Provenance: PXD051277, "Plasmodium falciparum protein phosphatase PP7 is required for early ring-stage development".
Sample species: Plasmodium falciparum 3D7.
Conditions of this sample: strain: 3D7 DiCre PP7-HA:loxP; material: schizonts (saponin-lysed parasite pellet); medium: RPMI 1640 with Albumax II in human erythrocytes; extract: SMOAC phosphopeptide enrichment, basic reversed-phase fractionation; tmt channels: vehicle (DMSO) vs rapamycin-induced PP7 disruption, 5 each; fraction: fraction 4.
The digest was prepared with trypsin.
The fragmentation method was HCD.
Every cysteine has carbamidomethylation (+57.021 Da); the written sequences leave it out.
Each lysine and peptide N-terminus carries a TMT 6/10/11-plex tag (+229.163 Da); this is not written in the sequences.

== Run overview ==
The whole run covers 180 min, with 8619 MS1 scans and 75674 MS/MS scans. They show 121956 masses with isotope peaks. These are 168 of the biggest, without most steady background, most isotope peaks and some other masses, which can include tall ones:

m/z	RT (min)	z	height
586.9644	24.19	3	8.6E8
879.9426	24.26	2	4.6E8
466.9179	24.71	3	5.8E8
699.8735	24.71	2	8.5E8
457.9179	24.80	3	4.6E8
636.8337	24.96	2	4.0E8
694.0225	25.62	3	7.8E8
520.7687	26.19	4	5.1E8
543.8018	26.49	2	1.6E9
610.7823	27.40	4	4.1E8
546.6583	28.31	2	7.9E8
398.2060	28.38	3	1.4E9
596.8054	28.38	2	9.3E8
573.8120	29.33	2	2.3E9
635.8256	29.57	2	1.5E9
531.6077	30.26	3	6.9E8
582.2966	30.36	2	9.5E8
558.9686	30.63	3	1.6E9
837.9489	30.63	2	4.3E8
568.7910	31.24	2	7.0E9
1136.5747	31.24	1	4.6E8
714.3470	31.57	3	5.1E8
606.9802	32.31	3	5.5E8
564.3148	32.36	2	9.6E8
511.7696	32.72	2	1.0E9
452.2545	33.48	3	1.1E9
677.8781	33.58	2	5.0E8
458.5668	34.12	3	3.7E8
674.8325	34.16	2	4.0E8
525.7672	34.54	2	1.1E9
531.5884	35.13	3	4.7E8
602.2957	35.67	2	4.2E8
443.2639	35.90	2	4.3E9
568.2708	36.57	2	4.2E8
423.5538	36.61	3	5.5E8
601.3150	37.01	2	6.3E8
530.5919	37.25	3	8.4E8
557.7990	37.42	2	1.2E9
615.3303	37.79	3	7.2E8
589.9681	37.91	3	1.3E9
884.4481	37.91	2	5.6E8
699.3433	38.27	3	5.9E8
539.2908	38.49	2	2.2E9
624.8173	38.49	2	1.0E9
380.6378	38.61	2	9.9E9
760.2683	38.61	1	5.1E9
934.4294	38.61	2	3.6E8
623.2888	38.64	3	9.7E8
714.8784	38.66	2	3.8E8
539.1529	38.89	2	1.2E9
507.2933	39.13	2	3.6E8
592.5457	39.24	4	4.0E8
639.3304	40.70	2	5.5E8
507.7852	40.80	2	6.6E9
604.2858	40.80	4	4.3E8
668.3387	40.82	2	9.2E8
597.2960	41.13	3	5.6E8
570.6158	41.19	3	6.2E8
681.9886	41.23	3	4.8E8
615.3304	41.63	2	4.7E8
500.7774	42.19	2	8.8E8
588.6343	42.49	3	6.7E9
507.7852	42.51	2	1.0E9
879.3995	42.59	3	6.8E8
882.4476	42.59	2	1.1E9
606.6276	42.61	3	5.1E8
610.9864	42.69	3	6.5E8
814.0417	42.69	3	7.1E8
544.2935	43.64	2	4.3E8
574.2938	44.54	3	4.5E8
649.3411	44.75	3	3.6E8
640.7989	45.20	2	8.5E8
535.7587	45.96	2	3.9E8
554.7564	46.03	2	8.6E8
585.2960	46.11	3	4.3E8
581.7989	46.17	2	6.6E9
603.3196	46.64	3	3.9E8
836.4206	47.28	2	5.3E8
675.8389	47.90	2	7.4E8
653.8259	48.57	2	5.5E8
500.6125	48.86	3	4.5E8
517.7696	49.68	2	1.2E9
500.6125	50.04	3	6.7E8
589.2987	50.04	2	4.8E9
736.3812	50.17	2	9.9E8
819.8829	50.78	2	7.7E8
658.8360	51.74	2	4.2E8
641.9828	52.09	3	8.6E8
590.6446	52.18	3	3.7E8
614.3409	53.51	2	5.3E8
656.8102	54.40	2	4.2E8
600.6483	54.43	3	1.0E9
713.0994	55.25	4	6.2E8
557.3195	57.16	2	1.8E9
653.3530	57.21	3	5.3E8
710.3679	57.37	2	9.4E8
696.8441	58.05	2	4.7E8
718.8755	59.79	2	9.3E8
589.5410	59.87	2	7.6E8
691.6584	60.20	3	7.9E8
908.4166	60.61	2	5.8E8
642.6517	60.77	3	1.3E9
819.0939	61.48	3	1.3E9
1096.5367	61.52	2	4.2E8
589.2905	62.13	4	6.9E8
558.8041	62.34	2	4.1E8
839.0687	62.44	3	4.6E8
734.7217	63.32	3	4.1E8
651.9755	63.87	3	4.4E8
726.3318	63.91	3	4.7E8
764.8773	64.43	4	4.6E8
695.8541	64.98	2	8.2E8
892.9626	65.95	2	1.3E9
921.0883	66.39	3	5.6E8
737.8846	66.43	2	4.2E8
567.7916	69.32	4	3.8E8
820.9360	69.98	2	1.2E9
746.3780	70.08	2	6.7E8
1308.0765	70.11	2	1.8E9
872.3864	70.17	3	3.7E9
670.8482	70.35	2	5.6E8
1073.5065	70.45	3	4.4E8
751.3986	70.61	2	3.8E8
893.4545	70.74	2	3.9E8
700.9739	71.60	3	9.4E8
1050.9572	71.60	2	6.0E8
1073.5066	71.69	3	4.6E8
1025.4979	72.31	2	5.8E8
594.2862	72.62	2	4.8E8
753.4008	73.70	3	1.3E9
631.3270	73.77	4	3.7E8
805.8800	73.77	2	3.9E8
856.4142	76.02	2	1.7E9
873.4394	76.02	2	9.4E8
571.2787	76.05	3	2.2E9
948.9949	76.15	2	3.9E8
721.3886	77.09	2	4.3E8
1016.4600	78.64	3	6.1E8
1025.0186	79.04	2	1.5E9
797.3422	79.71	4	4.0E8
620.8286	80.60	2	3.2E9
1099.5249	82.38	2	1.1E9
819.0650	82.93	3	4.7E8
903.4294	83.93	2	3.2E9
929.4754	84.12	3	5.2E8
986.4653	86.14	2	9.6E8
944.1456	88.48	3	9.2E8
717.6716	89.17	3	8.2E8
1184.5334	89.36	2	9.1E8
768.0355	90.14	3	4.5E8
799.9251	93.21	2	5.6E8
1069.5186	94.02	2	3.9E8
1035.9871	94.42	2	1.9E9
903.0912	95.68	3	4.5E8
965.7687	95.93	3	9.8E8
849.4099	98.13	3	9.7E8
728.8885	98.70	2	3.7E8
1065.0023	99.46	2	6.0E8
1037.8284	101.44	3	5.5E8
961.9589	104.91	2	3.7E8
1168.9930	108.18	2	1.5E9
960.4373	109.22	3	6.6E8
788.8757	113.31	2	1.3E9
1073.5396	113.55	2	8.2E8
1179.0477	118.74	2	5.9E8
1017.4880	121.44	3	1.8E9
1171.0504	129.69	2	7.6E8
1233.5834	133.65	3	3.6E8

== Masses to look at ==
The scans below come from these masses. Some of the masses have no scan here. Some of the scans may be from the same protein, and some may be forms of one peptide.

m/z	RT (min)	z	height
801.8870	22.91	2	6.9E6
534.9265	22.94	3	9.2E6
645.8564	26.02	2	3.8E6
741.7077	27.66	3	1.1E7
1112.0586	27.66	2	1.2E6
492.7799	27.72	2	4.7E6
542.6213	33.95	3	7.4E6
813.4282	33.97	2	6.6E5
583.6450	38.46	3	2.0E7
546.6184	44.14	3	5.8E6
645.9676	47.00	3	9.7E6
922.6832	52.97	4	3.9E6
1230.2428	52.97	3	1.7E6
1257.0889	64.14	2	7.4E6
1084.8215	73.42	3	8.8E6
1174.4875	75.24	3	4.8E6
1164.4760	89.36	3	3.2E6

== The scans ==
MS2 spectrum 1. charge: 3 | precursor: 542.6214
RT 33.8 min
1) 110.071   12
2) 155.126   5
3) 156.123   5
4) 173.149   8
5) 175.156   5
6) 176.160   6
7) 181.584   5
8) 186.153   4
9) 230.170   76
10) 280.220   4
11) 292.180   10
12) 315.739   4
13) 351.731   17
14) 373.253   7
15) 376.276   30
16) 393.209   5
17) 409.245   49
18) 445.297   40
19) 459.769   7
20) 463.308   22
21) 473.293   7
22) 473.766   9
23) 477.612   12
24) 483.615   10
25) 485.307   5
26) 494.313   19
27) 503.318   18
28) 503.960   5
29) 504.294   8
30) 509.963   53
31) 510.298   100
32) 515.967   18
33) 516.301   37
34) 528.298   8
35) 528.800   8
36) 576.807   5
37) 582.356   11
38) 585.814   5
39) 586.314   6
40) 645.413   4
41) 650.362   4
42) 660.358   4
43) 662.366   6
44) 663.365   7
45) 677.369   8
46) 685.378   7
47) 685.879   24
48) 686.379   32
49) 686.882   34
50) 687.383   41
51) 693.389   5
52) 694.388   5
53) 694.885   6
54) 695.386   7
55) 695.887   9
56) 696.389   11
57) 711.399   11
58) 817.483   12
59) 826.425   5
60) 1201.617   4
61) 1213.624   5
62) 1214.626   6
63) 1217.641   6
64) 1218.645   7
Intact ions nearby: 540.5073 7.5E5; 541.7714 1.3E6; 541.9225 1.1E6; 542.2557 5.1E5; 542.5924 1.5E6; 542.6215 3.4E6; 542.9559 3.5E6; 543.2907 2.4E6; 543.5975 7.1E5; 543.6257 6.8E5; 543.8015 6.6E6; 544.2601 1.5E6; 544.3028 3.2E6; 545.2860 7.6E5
Possible identities:
  KDDEHS[+79.9663]K (almost certain)
Source protein: Uncharacterized protein (PF3D7_0723400, Q8IBL9)
Matched peaks: 376.276 y1, 351.731 b2++, 817.483 b3, 409.245 b3++, 473.766 b4++, 445.297 y2-H3PO4, 582.356 y3-H3PO4, 711.399 y4-H3PO4, 826.425 y5-H3PO4, 576.807 b6-H3PO4++, 509.963 precursor-H3PO4+++, 110.071 imm. H, 230.170 tag ion

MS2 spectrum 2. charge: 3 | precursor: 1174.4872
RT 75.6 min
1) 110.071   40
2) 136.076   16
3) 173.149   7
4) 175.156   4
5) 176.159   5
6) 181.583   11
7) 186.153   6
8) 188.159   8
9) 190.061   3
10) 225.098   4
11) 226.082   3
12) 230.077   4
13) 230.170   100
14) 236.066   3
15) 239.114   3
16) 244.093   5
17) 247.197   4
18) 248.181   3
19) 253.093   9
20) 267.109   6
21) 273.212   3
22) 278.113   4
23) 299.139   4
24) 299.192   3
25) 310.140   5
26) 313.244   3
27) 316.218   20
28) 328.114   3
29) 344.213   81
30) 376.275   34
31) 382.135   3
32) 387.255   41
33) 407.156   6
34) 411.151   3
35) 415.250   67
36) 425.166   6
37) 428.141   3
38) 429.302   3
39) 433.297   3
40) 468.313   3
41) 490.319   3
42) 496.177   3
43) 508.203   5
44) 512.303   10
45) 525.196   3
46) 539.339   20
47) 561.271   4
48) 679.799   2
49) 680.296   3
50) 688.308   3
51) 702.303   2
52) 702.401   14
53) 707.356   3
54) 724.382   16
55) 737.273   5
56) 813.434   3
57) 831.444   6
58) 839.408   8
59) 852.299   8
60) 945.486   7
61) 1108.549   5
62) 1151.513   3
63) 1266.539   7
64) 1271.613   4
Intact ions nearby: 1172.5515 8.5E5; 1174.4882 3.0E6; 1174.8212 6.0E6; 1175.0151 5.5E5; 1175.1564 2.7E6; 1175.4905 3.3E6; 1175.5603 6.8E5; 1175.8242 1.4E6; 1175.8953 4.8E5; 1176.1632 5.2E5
Possible identities:
  NAPPDDT[+79.9663]NDDHENDNNYYYNEYYK (almost certain)
Source protein: Uncharacterized protein (PF3D7_0723400, Q8IBL9)
Matched peaks: 376.275 y1, 539.339 y2, 702.401 y3, 831.444 y4, 945.486 y5, 1108.549 y6, 1271.613 y7, 344.213 b1, 415.250 b2, 512.303 b3, 724.382 b5, 839.408 b6, 813.434 y4-H2O, 707.356 b5-NH3, 1151.513 b9-H3PO4, 1266.539 b10-H3PO4, 702.303 b11-H3PO4++, 316.218 a1, 387.255 a2, 225.098 int. DH-CO, 226.082 int. EN-H2O, 230.077 int. ND, 239.114 int. HE-CO, 244.093 int. EN, 253.093 int. DH, 267.109 int. HE, 278.113 int. NY, 310.140 int. PPD, 328.114 int. PDD, 382.135 int. DHE, 407.156 int. YNE, 425.166 int. PPDD, 496.177 int. DHEN, 110.071 imm. H, 136.076 imm. Y, 230.170 tag ion

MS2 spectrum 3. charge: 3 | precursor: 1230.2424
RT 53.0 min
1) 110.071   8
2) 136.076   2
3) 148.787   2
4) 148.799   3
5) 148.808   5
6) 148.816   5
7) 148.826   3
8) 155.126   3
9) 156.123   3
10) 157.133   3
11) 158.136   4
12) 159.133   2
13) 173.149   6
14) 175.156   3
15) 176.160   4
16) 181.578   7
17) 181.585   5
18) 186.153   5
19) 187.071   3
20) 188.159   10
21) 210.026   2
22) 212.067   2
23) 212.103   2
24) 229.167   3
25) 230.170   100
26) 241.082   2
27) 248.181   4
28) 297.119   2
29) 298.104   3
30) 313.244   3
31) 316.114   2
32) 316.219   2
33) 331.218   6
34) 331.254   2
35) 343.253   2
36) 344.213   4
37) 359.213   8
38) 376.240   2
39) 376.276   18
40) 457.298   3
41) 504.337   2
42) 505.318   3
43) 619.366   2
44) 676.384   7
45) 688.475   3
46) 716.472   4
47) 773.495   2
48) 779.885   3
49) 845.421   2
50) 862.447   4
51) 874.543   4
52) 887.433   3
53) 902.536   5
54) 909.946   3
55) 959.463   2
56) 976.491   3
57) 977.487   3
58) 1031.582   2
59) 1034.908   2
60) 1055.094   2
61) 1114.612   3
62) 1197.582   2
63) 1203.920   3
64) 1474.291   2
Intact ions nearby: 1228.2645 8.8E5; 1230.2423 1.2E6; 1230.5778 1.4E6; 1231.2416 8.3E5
Possible identities:
  EKGEET[+79.9663]EGEEVDEQGEIERNGEGNEK with an M+1 precursor (more likely than not)
  EKGEET[+79.9663]EGEEVDEQGEIERN[+0.9840]GEGNEK (less likely)
Source protein: Uncharacterized protein (PF3D7_0723400, Q8IBL9)
Matched peaks (top candidate): 376.276 y1, 505.318 y2, 619.366 y3, 676.384 y4, 862.447 y6, 976.491 y7, 359.213 b1, 716.472 b2, 773.495 b3, 902.536 b4, 1031.582 b5, 845.421 y6-NH3, 959.463 y7-NH3, 1114.612 b6-H3PO4, 779.885 b10-H3PO4++, 331.218 a1, 688.475 a2, 874.543 a4, 298.104 int. GEE-H2O, 316.114 int. GEE, 230.170 tag ion, 977.487 y7 isotope

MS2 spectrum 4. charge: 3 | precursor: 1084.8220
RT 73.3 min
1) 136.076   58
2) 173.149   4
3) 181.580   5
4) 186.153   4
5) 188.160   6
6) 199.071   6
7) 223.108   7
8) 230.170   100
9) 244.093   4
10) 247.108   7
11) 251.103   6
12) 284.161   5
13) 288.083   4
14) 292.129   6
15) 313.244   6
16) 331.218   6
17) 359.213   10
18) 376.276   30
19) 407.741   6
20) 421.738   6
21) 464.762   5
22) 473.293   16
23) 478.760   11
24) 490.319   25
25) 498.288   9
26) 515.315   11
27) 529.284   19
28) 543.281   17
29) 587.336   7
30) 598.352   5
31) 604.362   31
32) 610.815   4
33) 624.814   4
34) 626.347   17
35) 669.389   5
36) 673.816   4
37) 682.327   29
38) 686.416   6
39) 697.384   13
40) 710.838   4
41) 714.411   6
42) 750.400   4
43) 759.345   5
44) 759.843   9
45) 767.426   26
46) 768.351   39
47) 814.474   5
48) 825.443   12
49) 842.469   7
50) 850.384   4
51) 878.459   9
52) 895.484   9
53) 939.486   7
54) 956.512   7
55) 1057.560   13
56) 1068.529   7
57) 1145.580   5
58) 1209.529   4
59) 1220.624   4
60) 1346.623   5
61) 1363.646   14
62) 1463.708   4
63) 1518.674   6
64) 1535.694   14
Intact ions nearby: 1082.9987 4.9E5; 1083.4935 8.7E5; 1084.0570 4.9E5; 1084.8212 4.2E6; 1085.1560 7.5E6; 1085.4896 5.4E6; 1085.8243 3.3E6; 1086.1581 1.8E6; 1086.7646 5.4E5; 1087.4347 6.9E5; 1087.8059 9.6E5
Possible identities:
  ERQAQNEYDGDY[+79.9663]ISESYQYNNK (about even)
  ERQAQNEYDGDYIS[+79.9663]ESYQYNNK (about even)
Source protein: Uncharacterized protein (PF3D7_0723400, Q8IBL9)
Matched peaks (top candidate): 376.276 y1, 490.319 y2, 604.362 y3, 767.426 y4, 895.484 y5, 1145.580 y7, 359.213 b1, 515.315 b2, 714.411 b4, 842.469 b5, 421.738 b5++, 956.512 b6, 478.760 b6++, 543.281 b7++, 624.814 b8++, 1363.646 b9, 682.327 b9++, 710.838 b10++, 1535.694 b11, 768.351 b11++, 473.293 y2-NH3, 587.336 y3-NH3, 750.400 y4-NH3, 878.459 y5-NH3, 850.384 y11-H2O++, 498.288 b2-NH3, 626.347 b3-NH3, 697.384 b4-NH3, 825.443 b5-NH3, 939.486 b6-NH3, 1068.529 b7-NH3, 1346.623 b9-NH3, 673.816 b9-NH3++, 1518.674 b11-NH3, 759.345 b11-H2O++, 759.843 b11-NH3++, 331.218 a1, 686.416 a4, 814.474 a5, 223.108 int. SY-CO, 244.093 int. NE, 251.103 int. SY, 288.083 int. DGD, 292.129 int. YQ, 136.076 imm. Y, 230.170 tag ion

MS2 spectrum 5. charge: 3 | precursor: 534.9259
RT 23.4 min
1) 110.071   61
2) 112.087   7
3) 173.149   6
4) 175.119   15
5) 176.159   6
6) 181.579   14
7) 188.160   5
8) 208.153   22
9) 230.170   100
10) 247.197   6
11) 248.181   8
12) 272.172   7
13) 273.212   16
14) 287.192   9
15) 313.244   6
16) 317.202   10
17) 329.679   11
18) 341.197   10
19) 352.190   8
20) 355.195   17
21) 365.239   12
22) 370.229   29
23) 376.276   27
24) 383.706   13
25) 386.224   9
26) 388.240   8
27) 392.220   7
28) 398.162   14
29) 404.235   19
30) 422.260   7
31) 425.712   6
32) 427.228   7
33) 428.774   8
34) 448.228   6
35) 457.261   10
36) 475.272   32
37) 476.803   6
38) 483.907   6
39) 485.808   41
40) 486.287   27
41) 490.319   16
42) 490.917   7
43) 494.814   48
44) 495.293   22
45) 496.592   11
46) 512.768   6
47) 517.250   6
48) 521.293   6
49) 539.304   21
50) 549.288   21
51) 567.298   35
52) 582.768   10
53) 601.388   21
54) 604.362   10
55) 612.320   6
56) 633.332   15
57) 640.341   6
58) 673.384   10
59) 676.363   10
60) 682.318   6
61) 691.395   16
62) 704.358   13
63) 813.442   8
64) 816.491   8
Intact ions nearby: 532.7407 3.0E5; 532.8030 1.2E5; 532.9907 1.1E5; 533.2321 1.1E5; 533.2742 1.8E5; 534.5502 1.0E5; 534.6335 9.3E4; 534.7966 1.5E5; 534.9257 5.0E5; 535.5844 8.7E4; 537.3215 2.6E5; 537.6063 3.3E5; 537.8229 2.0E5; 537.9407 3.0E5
Possible identities:
  SSYHQS[+79.9663]NNK (almost certain)
Source protein: Uncharacterized protein (PF3D7_0723400, Q8IBL9)
Matched peaks: 376.276 y1, 490.319 y2, 604.362 y3, 317.202 b1, 404.235 b2, 567.298 b3, 704.358 b4, 673.384 y4-H3PO4, 386.224 b2-H2O, 549.288 b3-H2O, 539.304 a3, 676.363 a4, 110.071 imm. H, 230.170 tag ion

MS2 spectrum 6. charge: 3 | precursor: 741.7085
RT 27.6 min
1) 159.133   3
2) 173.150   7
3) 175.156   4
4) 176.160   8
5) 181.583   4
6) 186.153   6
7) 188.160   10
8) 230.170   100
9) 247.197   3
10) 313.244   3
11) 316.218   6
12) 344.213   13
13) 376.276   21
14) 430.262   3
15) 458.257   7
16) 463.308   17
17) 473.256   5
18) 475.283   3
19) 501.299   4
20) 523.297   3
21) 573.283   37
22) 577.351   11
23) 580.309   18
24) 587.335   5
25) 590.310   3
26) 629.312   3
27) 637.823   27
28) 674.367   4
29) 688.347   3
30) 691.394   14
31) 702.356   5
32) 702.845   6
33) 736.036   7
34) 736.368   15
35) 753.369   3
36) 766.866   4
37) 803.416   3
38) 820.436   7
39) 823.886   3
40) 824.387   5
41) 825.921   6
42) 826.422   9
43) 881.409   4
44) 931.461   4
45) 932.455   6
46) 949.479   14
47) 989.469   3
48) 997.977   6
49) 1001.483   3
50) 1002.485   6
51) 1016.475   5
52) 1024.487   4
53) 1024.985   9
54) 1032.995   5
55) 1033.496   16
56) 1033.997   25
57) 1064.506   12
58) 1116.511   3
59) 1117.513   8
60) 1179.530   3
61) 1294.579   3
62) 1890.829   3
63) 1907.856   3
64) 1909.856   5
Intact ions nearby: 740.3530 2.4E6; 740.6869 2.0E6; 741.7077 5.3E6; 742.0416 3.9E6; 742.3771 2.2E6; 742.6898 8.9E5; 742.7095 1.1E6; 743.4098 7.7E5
Possible identities:
  NNDKNDDEENNSK (almost certain)
Source protein: Plasmepsin V (PMV, Q8I6Z5)
Matched peaks: 376.276 y1, 463.308 y2, 577.351 y3, 691.394 y4, 820.436 y5, 949.479 y6, 1064.506 y7, 1179.530 y8, 825.921 y10++, 344.213 b1, 458.257 b2, 573.283 b3, 580.309 b6++, 637.823 b7++, 766.866 b9++, 823.886 b10++, 674.367 y4-NH3, 803.416 y5-NH3, 931.461 y6-H2O, 932.455 y6-NH3, 629.312 b7-NH3++, 316.218 a1, 430.262 a2, 736.036 precursor-NH3+++, 587.335 int. NDK, 230.170 tag ion, 736.368 precursor-NH3+++ isotope, 824.387 b10++ isotope, 826.422 y10++ isotope

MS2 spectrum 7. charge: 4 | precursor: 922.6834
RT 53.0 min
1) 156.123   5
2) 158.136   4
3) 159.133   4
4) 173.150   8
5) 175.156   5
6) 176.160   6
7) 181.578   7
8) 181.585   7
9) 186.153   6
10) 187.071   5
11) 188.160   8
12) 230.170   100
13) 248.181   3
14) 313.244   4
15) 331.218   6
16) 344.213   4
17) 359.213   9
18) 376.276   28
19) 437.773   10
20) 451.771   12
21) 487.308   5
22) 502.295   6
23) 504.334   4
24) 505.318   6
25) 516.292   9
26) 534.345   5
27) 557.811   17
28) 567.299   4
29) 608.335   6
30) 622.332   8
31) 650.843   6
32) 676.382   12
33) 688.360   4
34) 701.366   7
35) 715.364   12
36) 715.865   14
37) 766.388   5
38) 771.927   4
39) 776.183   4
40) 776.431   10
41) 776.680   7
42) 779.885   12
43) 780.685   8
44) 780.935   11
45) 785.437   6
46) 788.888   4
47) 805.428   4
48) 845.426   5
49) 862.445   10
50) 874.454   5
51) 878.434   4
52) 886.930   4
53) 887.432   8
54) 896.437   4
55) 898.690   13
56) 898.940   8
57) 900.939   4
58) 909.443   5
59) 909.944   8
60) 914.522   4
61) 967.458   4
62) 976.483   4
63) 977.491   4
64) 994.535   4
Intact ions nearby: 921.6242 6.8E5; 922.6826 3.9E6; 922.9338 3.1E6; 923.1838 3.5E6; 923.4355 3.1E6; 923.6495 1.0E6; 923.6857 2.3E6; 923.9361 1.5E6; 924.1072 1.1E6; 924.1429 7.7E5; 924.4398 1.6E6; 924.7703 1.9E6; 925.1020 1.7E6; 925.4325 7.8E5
Possible identities:
  EKGEET[+79.9663]EGEEVDEQGEIERNGEGNEK (almost certain)
Source protein: Uncharacterized protein (PF3D7_0723400, Q8IBL9)
Matched peaks: 376.276 y1, 505.318 y2, 676.382 y4, 805.428 y5, 862.445 y6, 976.483 y7, 909.443 y14++, 359.213 b1, 451.771 b4++, 516.292 b5++, 487.308 y2-H2O, 845.426 y6-NH3, 900.939 y14-NH3++, 557.811 b6-H3PO4++, 622.332 b7-H3PO4++, 650.843 b8-H3PO4++, 715.364 b9-H3PO4++, 779.885 b10-H3PO4++, 886.930 b12-H3PO4++, 331.218 a1, 230.170 tag ion, 715.865 b9-H3PO4++ isotope, 887.432 b12-H3PO4++ isotope, 909.944 y14++ isotope, 977.491 y7 isotope

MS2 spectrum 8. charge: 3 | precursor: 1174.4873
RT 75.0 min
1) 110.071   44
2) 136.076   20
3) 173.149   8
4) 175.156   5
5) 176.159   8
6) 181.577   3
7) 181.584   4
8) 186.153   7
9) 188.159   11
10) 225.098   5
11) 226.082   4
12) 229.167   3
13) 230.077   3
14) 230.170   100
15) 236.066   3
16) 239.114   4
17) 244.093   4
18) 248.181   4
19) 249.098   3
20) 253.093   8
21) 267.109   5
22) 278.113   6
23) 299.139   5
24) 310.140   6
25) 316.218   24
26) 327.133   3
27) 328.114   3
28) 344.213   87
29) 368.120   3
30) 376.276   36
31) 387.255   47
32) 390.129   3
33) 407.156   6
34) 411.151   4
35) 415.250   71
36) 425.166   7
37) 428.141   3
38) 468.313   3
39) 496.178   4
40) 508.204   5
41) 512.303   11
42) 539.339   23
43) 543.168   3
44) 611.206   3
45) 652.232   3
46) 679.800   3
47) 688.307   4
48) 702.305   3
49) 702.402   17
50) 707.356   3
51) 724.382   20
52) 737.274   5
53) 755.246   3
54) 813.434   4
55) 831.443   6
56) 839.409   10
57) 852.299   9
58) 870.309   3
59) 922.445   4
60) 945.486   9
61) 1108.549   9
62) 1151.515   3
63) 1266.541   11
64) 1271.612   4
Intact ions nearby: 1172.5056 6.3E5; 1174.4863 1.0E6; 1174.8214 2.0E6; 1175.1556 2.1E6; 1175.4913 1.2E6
The same precursor as scan 2. Recurring here: that scan's b6, y1, y2, y3, y4, y5, y6 and y7.
Possible identities:
  NAPPDDT[+79.9663]NDDHENDNNYYYNEYYK (almost certain)
Source protein: Uncharacterized protein (PF3D7_0723400, Q8IBL9)
Matched peaks: 376.276 y1, 539.339 y2, 702.402 y3, 831.443 y4, 945.486 y5, 1108.549 y6, 1271.612 y7, 344.213 b1, 415.250 b2, 512.303 b3, 724.382 b5, 839.409 b6, 813.434 y4-H2O, 707.356 b5-NH3, 922.445 b7-H3PO4, 1151.515 b9-H3PO4, 1266.541 b10-H3PO4, 702.305 b11-H3PO4++, 316.218 a1, 387.255 a2, 225.098 int. DH-CO, 226.082 int. EN-H2O, 230.077 int. ND, 239.114 int. HE-CO, 244.093 int. EN, 249.098 int. HE-H2O, 253.093 int. DH, 267.109 int. HE, 278.113 int. NY, 299.139 int. YY-CO, 310.140 int. PPD, 327.133 int. YY, 328.114 int. PDD, 368.120 int. DDH, 407.156 int. YNE, 425.166 int. PPDD, 496.178 int. DHEN, 110.071 imm. H, 136.076 imm. Y, 230.170 tag ion

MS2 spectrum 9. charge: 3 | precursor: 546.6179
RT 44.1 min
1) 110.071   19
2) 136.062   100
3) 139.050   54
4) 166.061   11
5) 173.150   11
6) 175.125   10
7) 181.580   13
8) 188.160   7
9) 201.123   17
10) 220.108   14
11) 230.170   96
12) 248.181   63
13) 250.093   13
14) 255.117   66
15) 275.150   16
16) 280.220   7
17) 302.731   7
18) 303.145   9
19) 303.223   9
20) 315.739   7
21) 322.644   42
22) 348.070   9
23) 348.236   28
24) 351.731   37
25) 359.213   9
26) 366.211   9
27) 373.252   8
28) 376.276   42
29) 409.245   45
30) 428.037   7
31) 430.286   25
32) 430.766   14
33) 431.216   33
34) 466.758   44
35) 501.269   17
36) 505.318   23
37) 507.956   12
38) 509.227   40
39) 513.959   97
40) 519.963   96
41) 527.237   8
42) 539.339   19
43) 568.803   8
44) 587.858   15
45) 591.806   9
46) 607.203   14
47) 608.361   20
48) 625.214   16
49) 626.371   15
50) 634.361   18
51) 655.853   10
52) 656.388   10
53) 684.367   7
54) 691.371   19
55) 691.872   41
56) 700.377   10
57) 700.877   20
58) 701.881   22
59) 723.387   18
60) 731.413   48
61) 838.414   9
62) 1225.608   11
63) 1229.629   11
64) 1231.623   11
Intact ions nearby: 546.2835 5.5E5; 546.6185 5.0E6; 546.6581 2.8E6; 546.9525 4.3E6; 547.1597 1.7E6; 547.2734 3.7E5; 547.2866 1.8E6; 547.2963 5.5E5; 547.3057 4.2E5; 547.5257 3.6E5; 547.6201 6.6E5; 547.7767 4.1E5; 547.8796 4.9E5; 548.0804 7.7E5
Possible identities:
  KDDDS[+79.9663]YK (highly likely)
Source protein: Uncharacterized protein (PF3D7_0723400, Q8IBL9)
Matched peaks: 376.276 y1, 539.339 y2, 351.731 b2++, 409.245 b3++, 466.758 b4++, 608.361 y3-H3PO4, 723.387 y4-H3PO4, 838.414 y5-H3PO4, 501.269 b5-H3PO4++, 513.959 precursor-H3PO4+++, 230.170 tag ion

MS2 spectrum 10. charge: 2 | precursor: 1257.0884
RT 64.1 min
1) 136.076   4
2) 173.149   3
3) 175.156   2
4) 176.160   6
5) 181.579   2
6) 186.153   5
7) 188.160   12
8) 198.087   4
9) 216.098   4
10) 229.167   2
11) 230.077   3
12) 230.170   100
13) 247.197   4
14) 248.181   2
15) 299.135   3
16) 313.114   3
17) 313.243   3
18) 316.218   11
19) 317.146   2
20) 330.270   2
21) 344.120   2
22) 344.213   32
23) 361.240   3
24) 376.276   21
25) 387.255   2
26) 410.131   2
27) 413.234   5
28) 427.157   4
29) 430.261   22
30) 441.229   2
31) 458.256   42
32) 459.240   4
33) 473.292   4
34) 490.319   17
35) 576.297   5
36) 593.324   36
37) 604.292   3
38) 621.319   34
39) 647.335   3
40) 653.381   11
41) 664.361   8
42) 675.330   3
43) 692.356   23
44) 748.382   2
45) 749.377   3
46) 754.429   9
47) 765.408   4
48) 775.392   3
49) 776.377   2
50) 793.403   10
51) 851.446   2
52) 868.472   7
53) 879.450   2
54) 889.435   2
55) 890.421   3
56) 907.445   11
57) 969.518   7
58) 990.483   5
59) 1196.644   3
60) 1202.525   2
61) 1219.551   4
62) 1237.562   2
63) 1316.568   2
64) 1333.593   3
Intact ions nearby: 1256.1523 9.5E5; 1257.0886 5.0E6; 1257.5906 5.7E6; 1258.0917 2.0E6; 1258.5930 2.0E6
Possible identities:
  NNYATNT[+79.9663]NDNITNTYNK (almost certain)
Source protein: RNA helicase (PF3D7_0810600, Q8IAU1)
Matched peaks: 376.276 y1, 490.319 y2, 653.381 y3, 754.429 y4, 868.472 y5, 969.518 y6, 1196.644 y8, 344.213 b1, 458.256 b2, 621.319 b3, 692.356 b4, 793.403 b5, 907.445 b6, 473.292 y2-NH3, 851.446 y5-NH3, 647.335 y9-H2O++, 441.229 b2-NH3, 604.292 b3-NH3, 675.330 b4-NH3, 775.392 b5-H2O, 776.377 b5-NH3, 889.435 b6-H2O, 890.421 b6-NH3, 990.483 b7-H3PO4, 1219.551 b9-H3PO4, 1333.593 b10-H3PO4, 316.218 a1, 430.261 a2, 593.324 a3, 664.361 a4, 765.408 a5, 879.450 a6, 198.087 int. TN-H2O, 216.098 int. TN, 230.077 int. ND, 299.135 int. TNT-H2O, 317.146 int. TNT, 344.120 int. NDN, 136.076 imm. Y, 230.170 tag ion

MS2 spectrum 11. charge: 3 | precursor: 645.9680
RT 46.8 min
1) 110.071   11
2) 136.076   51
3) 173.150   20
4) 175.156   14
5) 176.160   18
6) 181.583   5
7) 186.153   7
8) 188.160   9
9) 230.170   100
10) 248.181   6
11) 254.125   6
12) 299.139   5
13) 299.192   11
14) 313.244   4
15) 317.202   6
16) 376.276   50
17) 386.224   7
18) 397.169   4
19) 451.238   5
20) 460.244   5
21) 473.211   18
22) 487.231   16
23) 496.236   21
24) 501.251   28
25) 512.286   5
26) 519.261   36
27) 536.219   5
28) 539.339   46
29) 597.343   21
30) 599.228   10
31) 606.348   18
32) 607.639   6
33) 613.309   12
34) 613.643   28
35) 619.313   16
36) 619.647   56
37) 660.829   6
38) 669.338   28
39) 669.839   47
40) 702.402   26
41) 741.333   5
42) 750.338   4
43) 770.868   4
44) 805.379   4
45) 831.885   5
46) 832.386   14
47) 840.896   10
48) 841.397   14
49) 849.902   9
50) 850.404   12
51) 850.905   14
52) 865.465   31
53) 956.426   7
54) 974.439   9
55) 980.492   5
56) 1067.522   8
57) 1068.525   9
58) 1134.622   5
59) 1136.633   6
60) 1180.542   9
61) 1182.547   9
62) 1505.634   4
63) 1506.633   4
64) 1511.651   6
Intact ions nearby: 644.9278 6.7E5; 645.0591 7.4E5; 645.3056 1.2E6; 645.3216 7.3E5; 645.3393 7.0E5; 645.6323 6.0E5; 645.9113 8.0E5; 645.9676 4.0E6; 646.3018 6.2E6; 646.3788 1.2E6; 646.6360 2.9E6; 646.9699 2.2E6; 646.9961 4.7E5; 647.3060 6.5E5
Possible identities:
  S[+79.9663]SDNRSDYYYK (about even)
  SS[+79.9663]DNRSDYYYK (about even)
Source protein: Uncharacterized protein (PF3D7_0723400, Q8IBL9)
Matched peaks (top candidate): 376.276 y1, 539.339 y2, 702.402 y3, 865.465 y4, 980.492 y5, 1067.522 y6, 669.338 y8++, 397.169 b1, 599.228 b3, 536.219 b7++, 660.829 y8-NH3++, 386.224 b2-H3PO4, 501.251 b3-H3PO4, 487.231 b7-H3PO4++, 613.309 precursor-H3PO4+++, 473.211 int. SDNR, 136.076 imm. Y, 230.170 tag ion, 1068.525 y6 isotope

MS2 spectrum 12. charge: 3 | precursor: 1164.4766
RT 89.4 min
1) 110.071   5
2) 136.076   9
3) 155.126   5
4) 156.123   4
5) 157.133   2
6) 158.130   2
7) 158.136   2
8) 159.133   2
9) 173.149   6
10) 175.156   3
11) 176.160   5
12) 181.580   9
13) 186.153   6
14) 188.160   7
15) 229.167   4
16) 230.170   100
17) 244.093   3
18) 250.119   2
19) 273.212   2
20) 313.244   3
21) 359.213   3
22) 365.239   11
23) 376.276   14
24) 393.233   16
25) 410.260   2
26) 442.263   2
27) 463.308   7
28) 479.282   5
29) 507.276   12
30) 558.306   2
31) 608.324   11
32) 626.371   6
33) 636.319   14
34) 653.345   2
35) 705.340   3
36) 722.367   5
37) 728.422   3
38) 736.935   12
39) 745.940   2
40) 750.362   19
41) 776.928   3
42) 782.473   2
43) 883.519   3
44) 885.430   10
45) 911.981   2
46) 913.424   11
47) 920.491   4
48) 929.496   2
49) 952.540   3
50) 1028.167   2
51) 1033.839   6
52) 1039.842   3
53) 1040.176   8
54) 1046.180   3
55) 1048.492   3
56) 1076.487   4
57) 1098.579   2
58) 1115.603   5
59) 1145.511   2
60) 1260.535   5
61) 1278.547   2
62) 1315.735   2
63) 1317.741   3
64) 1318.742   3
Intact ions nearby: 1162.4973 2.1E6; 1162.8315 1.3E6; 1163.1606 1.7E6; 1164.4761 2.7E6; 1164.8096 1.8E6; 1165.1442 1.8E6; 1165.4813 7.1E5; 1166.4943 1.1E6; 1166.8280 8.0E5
Possible identities:
  YNENYYS[+79.9663]DS[+79.9663]S[+79.9663]NDKYS[+79.9663]TRYSK (almost certain)
Source protein: Uncharacterized protein (PF3D7_0723400, Q8IBL9)
Matched peaks: 376.276 y1, 463.308 y2, 626.371 y3, 782.473 y4, 883.519 y5, 442.263 y5++, 393.233 b1, 507.276 b2, 636.319 b3, 750.362 b4, 913.424 b5, 1076.487 b6, 952.540 y6-H3PO4, 1115.603 y7-H3PO4, 558.306 y7-H3PO4++, 736.935 y8-H3PO4++, 1145.511 b7-H3PO4, 1260.535 b8-H3PO4, 365.239 a1, 479.282 a2, 608.324 a3, 722.367 a4, 885.430 a5, 1048.492 a6, 244.093 int. NE, 136.076 imm. Y, 230.170 tag ion

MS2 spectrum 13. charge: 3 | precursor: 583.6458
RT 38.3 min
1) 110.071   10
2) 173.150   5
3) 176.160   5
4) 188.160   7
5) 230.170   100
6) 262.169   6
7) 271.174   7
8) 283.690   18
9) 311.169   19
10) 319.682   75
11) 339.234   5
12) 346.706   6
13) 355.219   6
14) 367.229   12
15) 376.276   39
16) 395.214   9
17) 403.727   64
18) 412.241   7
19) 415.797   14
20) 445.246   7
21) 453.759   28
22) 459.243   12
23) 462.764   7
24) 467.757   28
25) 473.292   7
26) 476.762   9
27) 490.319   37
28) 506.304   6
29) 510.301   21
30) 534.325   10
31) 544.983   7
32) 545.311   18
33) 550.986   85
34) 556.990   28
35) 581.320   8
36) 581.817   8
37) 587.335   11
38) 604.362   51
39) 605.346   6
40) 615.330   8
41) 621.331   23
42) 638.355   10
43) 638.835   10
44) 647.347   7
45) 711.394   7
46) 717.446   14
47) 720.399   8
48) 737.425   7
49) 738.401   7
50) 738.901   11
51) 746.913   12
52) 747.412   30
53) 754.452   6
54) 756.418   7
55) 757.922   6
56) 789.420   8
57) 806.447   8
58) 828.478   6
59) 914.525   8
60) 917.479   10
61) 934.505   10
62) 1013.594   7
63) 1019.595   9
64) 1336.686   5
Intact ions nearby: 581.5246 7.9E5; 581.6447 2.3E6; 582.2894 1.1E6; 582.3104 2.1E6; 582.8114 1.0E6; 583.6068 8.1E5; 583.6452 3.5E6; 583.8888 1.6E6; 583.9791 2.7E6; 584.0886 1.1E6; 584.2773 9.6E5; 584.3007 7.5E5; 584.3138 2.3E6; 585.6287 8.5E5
Possible identities:
  HRDVS[+79.9663]QINNK (almost certain)
Source protein: Uncharacterized protein (PF3D7_0723400, Q8IBL9)
Matched peaks: 376.276 y1, 490.319 y2, 604.362 y3, 717.446 y4, 367.229 b1, 262.169 b2++, 638.355 b3, 319.682 b3++, 737.425 b4, 473.292 y2-NH3, 587.335 y3-NH3, 828.478 y5-NH3, 914.525 y6-H3PO4, 1013.594 y7-H3PO4, 506.304 b2-NH3, 621.331 b3-NH3, 311.169 b3-NH3++, 720.399 b4-NH3, 806.447 b5-H3PO4, 403.727 b5-H3PO4++, 934.505 b6-H3PO4, 467.757 b6-H3PO4++, 581.320 b8-H3PO4++, 339.234 a1, 550.986 precursor-H3PO4+++, 110.071 imm. H, 230.170 tag ion, 581.817 b8-H3PO4++ isotope

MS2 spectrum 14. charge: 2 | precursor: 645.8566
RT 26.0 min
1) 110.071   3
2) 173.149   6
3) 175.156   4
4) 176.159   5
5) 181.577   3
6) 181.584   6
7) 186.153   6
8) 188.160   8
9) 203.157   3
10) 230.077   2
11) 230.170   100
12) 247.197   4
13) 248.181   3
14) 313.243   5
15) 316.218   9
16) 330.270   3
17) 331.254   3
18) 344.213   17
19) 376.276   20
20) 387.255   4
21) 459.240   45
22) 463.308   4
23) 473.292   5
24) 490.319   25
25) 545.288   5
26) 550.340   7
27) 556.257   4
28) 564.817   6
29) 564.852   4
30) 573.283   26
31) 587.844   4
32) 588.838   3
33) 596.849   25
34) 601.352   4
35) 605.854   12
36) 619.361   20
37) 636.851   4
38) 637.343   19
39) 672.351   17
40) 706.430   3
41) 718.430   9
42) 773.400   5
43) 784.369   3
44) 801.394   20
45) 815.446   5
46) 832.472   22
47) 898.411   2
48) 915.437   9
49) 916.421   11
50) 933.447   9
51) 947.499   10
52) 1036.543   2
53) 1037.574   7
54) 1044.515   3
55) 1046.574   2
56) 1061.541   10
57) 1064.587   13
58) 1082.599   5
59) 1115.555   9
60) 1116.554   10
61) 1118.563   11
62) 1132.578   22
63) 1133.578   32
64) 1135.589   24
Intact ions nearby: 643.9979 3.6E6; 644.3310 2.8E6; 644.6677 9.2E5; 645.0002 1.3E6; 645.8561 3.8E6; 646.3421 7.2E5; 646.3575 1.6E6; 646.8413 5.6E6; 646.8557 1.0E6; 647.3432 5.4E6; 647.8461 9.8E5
Possible identities:
  NDNVENK (almost certain)
Source protein: Plasmepsin V (PMV, Q8I6Z5)
Matched peaks: 376.276 y1, 490.319 y2, 619.361 y3, 718.430 y4, 832.472 y5, 947.499 y6, 344.213 b1, 459.240 b2, 573.283 b3, 672.351 b4, 801.394 b5, 915.437 b6, 473.292 y2-NH3, 601.352 y3-H2O, 815.446 y5-NH3, 556.257 b3-NH3, 784.369 b5-NH3, 898.411 b6-NH3, 316.218 a1, 545.288 a3, 773.400 a5, 636.851 precursor-H2O++, 637.343 precursor-NH3++, 230.077 int. DN, 230.170 tag ion

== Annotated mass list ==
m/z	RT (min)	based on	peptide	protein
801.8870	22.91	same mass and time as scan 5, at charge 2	SSYHQS[+79.9663]NNK	Uncharacterized protein (Q8IBL9)
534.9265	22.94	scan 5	SSYHQS[+79.9663]NNK	Uncharacterized protein (Q8IBL9)
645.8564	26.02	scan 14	NDNVENK	PMV
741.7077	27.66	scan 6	NNDKNDDEENNSK	PMV
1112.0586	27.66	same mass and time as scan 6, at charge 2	NNDKNDDEENNSK	PMV
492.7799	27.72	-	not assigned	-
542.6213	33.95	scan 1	KDDEHS[+79.9663]K	Uncharacterized protein (Q8IBL9)
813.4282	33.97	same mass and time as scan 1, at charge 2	KDDEHS[+79.9663]K	Uncharacterized protein (Q8IBL9)
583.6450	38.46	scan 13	HRDVS[+79.9663]QINNK	Uncharacterized protein (Q8IBL9)
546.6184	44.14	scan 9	KDDDS[+79.9663]YK	Uncharacterized protein (Q8IBL9)
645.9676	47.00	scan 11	S[+79.9663]SDNRSDYYYK (site uncertain)	Uncharacterized protein (Q8IBL9)
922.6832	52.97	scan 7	EKGEET[+79.9663]EGEEVDEQGEIERNGEGNEK	Uncharacterized protein (Q8IBL9)
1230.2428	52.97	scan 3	EKGEET[+79.9663]EGEEVDEQGEIERNGEGNEK with an M+1 precursor (uncertain)	Uncharacterized protein (Q8IBL9)
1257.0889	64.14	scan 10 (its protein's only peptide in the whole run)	NNYATNT[+79.9663]NDNITNTYNK	RNA helicase (Q8IAU1) (rests on one peptide)
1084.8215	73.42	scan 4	ERQAQNEYDGDY[+79.9663]ISESYQYNNK (site uncertain)	Uncharacterized protein (Q8IBL9)
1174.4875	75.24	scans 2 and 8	NAPPDDT[+79.9663]NDDHENDNNYYYNEYYK	Uncharacterized protein (Q8IBL9)
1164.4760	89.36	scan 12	YNENYYS[+79.9663]DS[+79.9663]S[+79.9663]NDKYS[+79.9663]TRYSK	Uncharacterized protein (Q8IBL9)

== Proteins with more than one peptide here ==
- Scans 1, 2, 3, 4, 5, 7, 8, 9, 11, 12 and 13: 9 peptides of Uncharacterized protein (PF3D7_0723400, Q8IBL9). These scans cover residues 5-13, 44-50, 87-93, 140-150, 195-204, 210-229, 291-314, 349-370 and 932-957 of its 1422 residues.
- Scans 6 and 14: 2 peptides of Plasmepsin V (PMV, Q8I6Z5). These scans cover residues 61-67 and 306-318 of its 590 residues.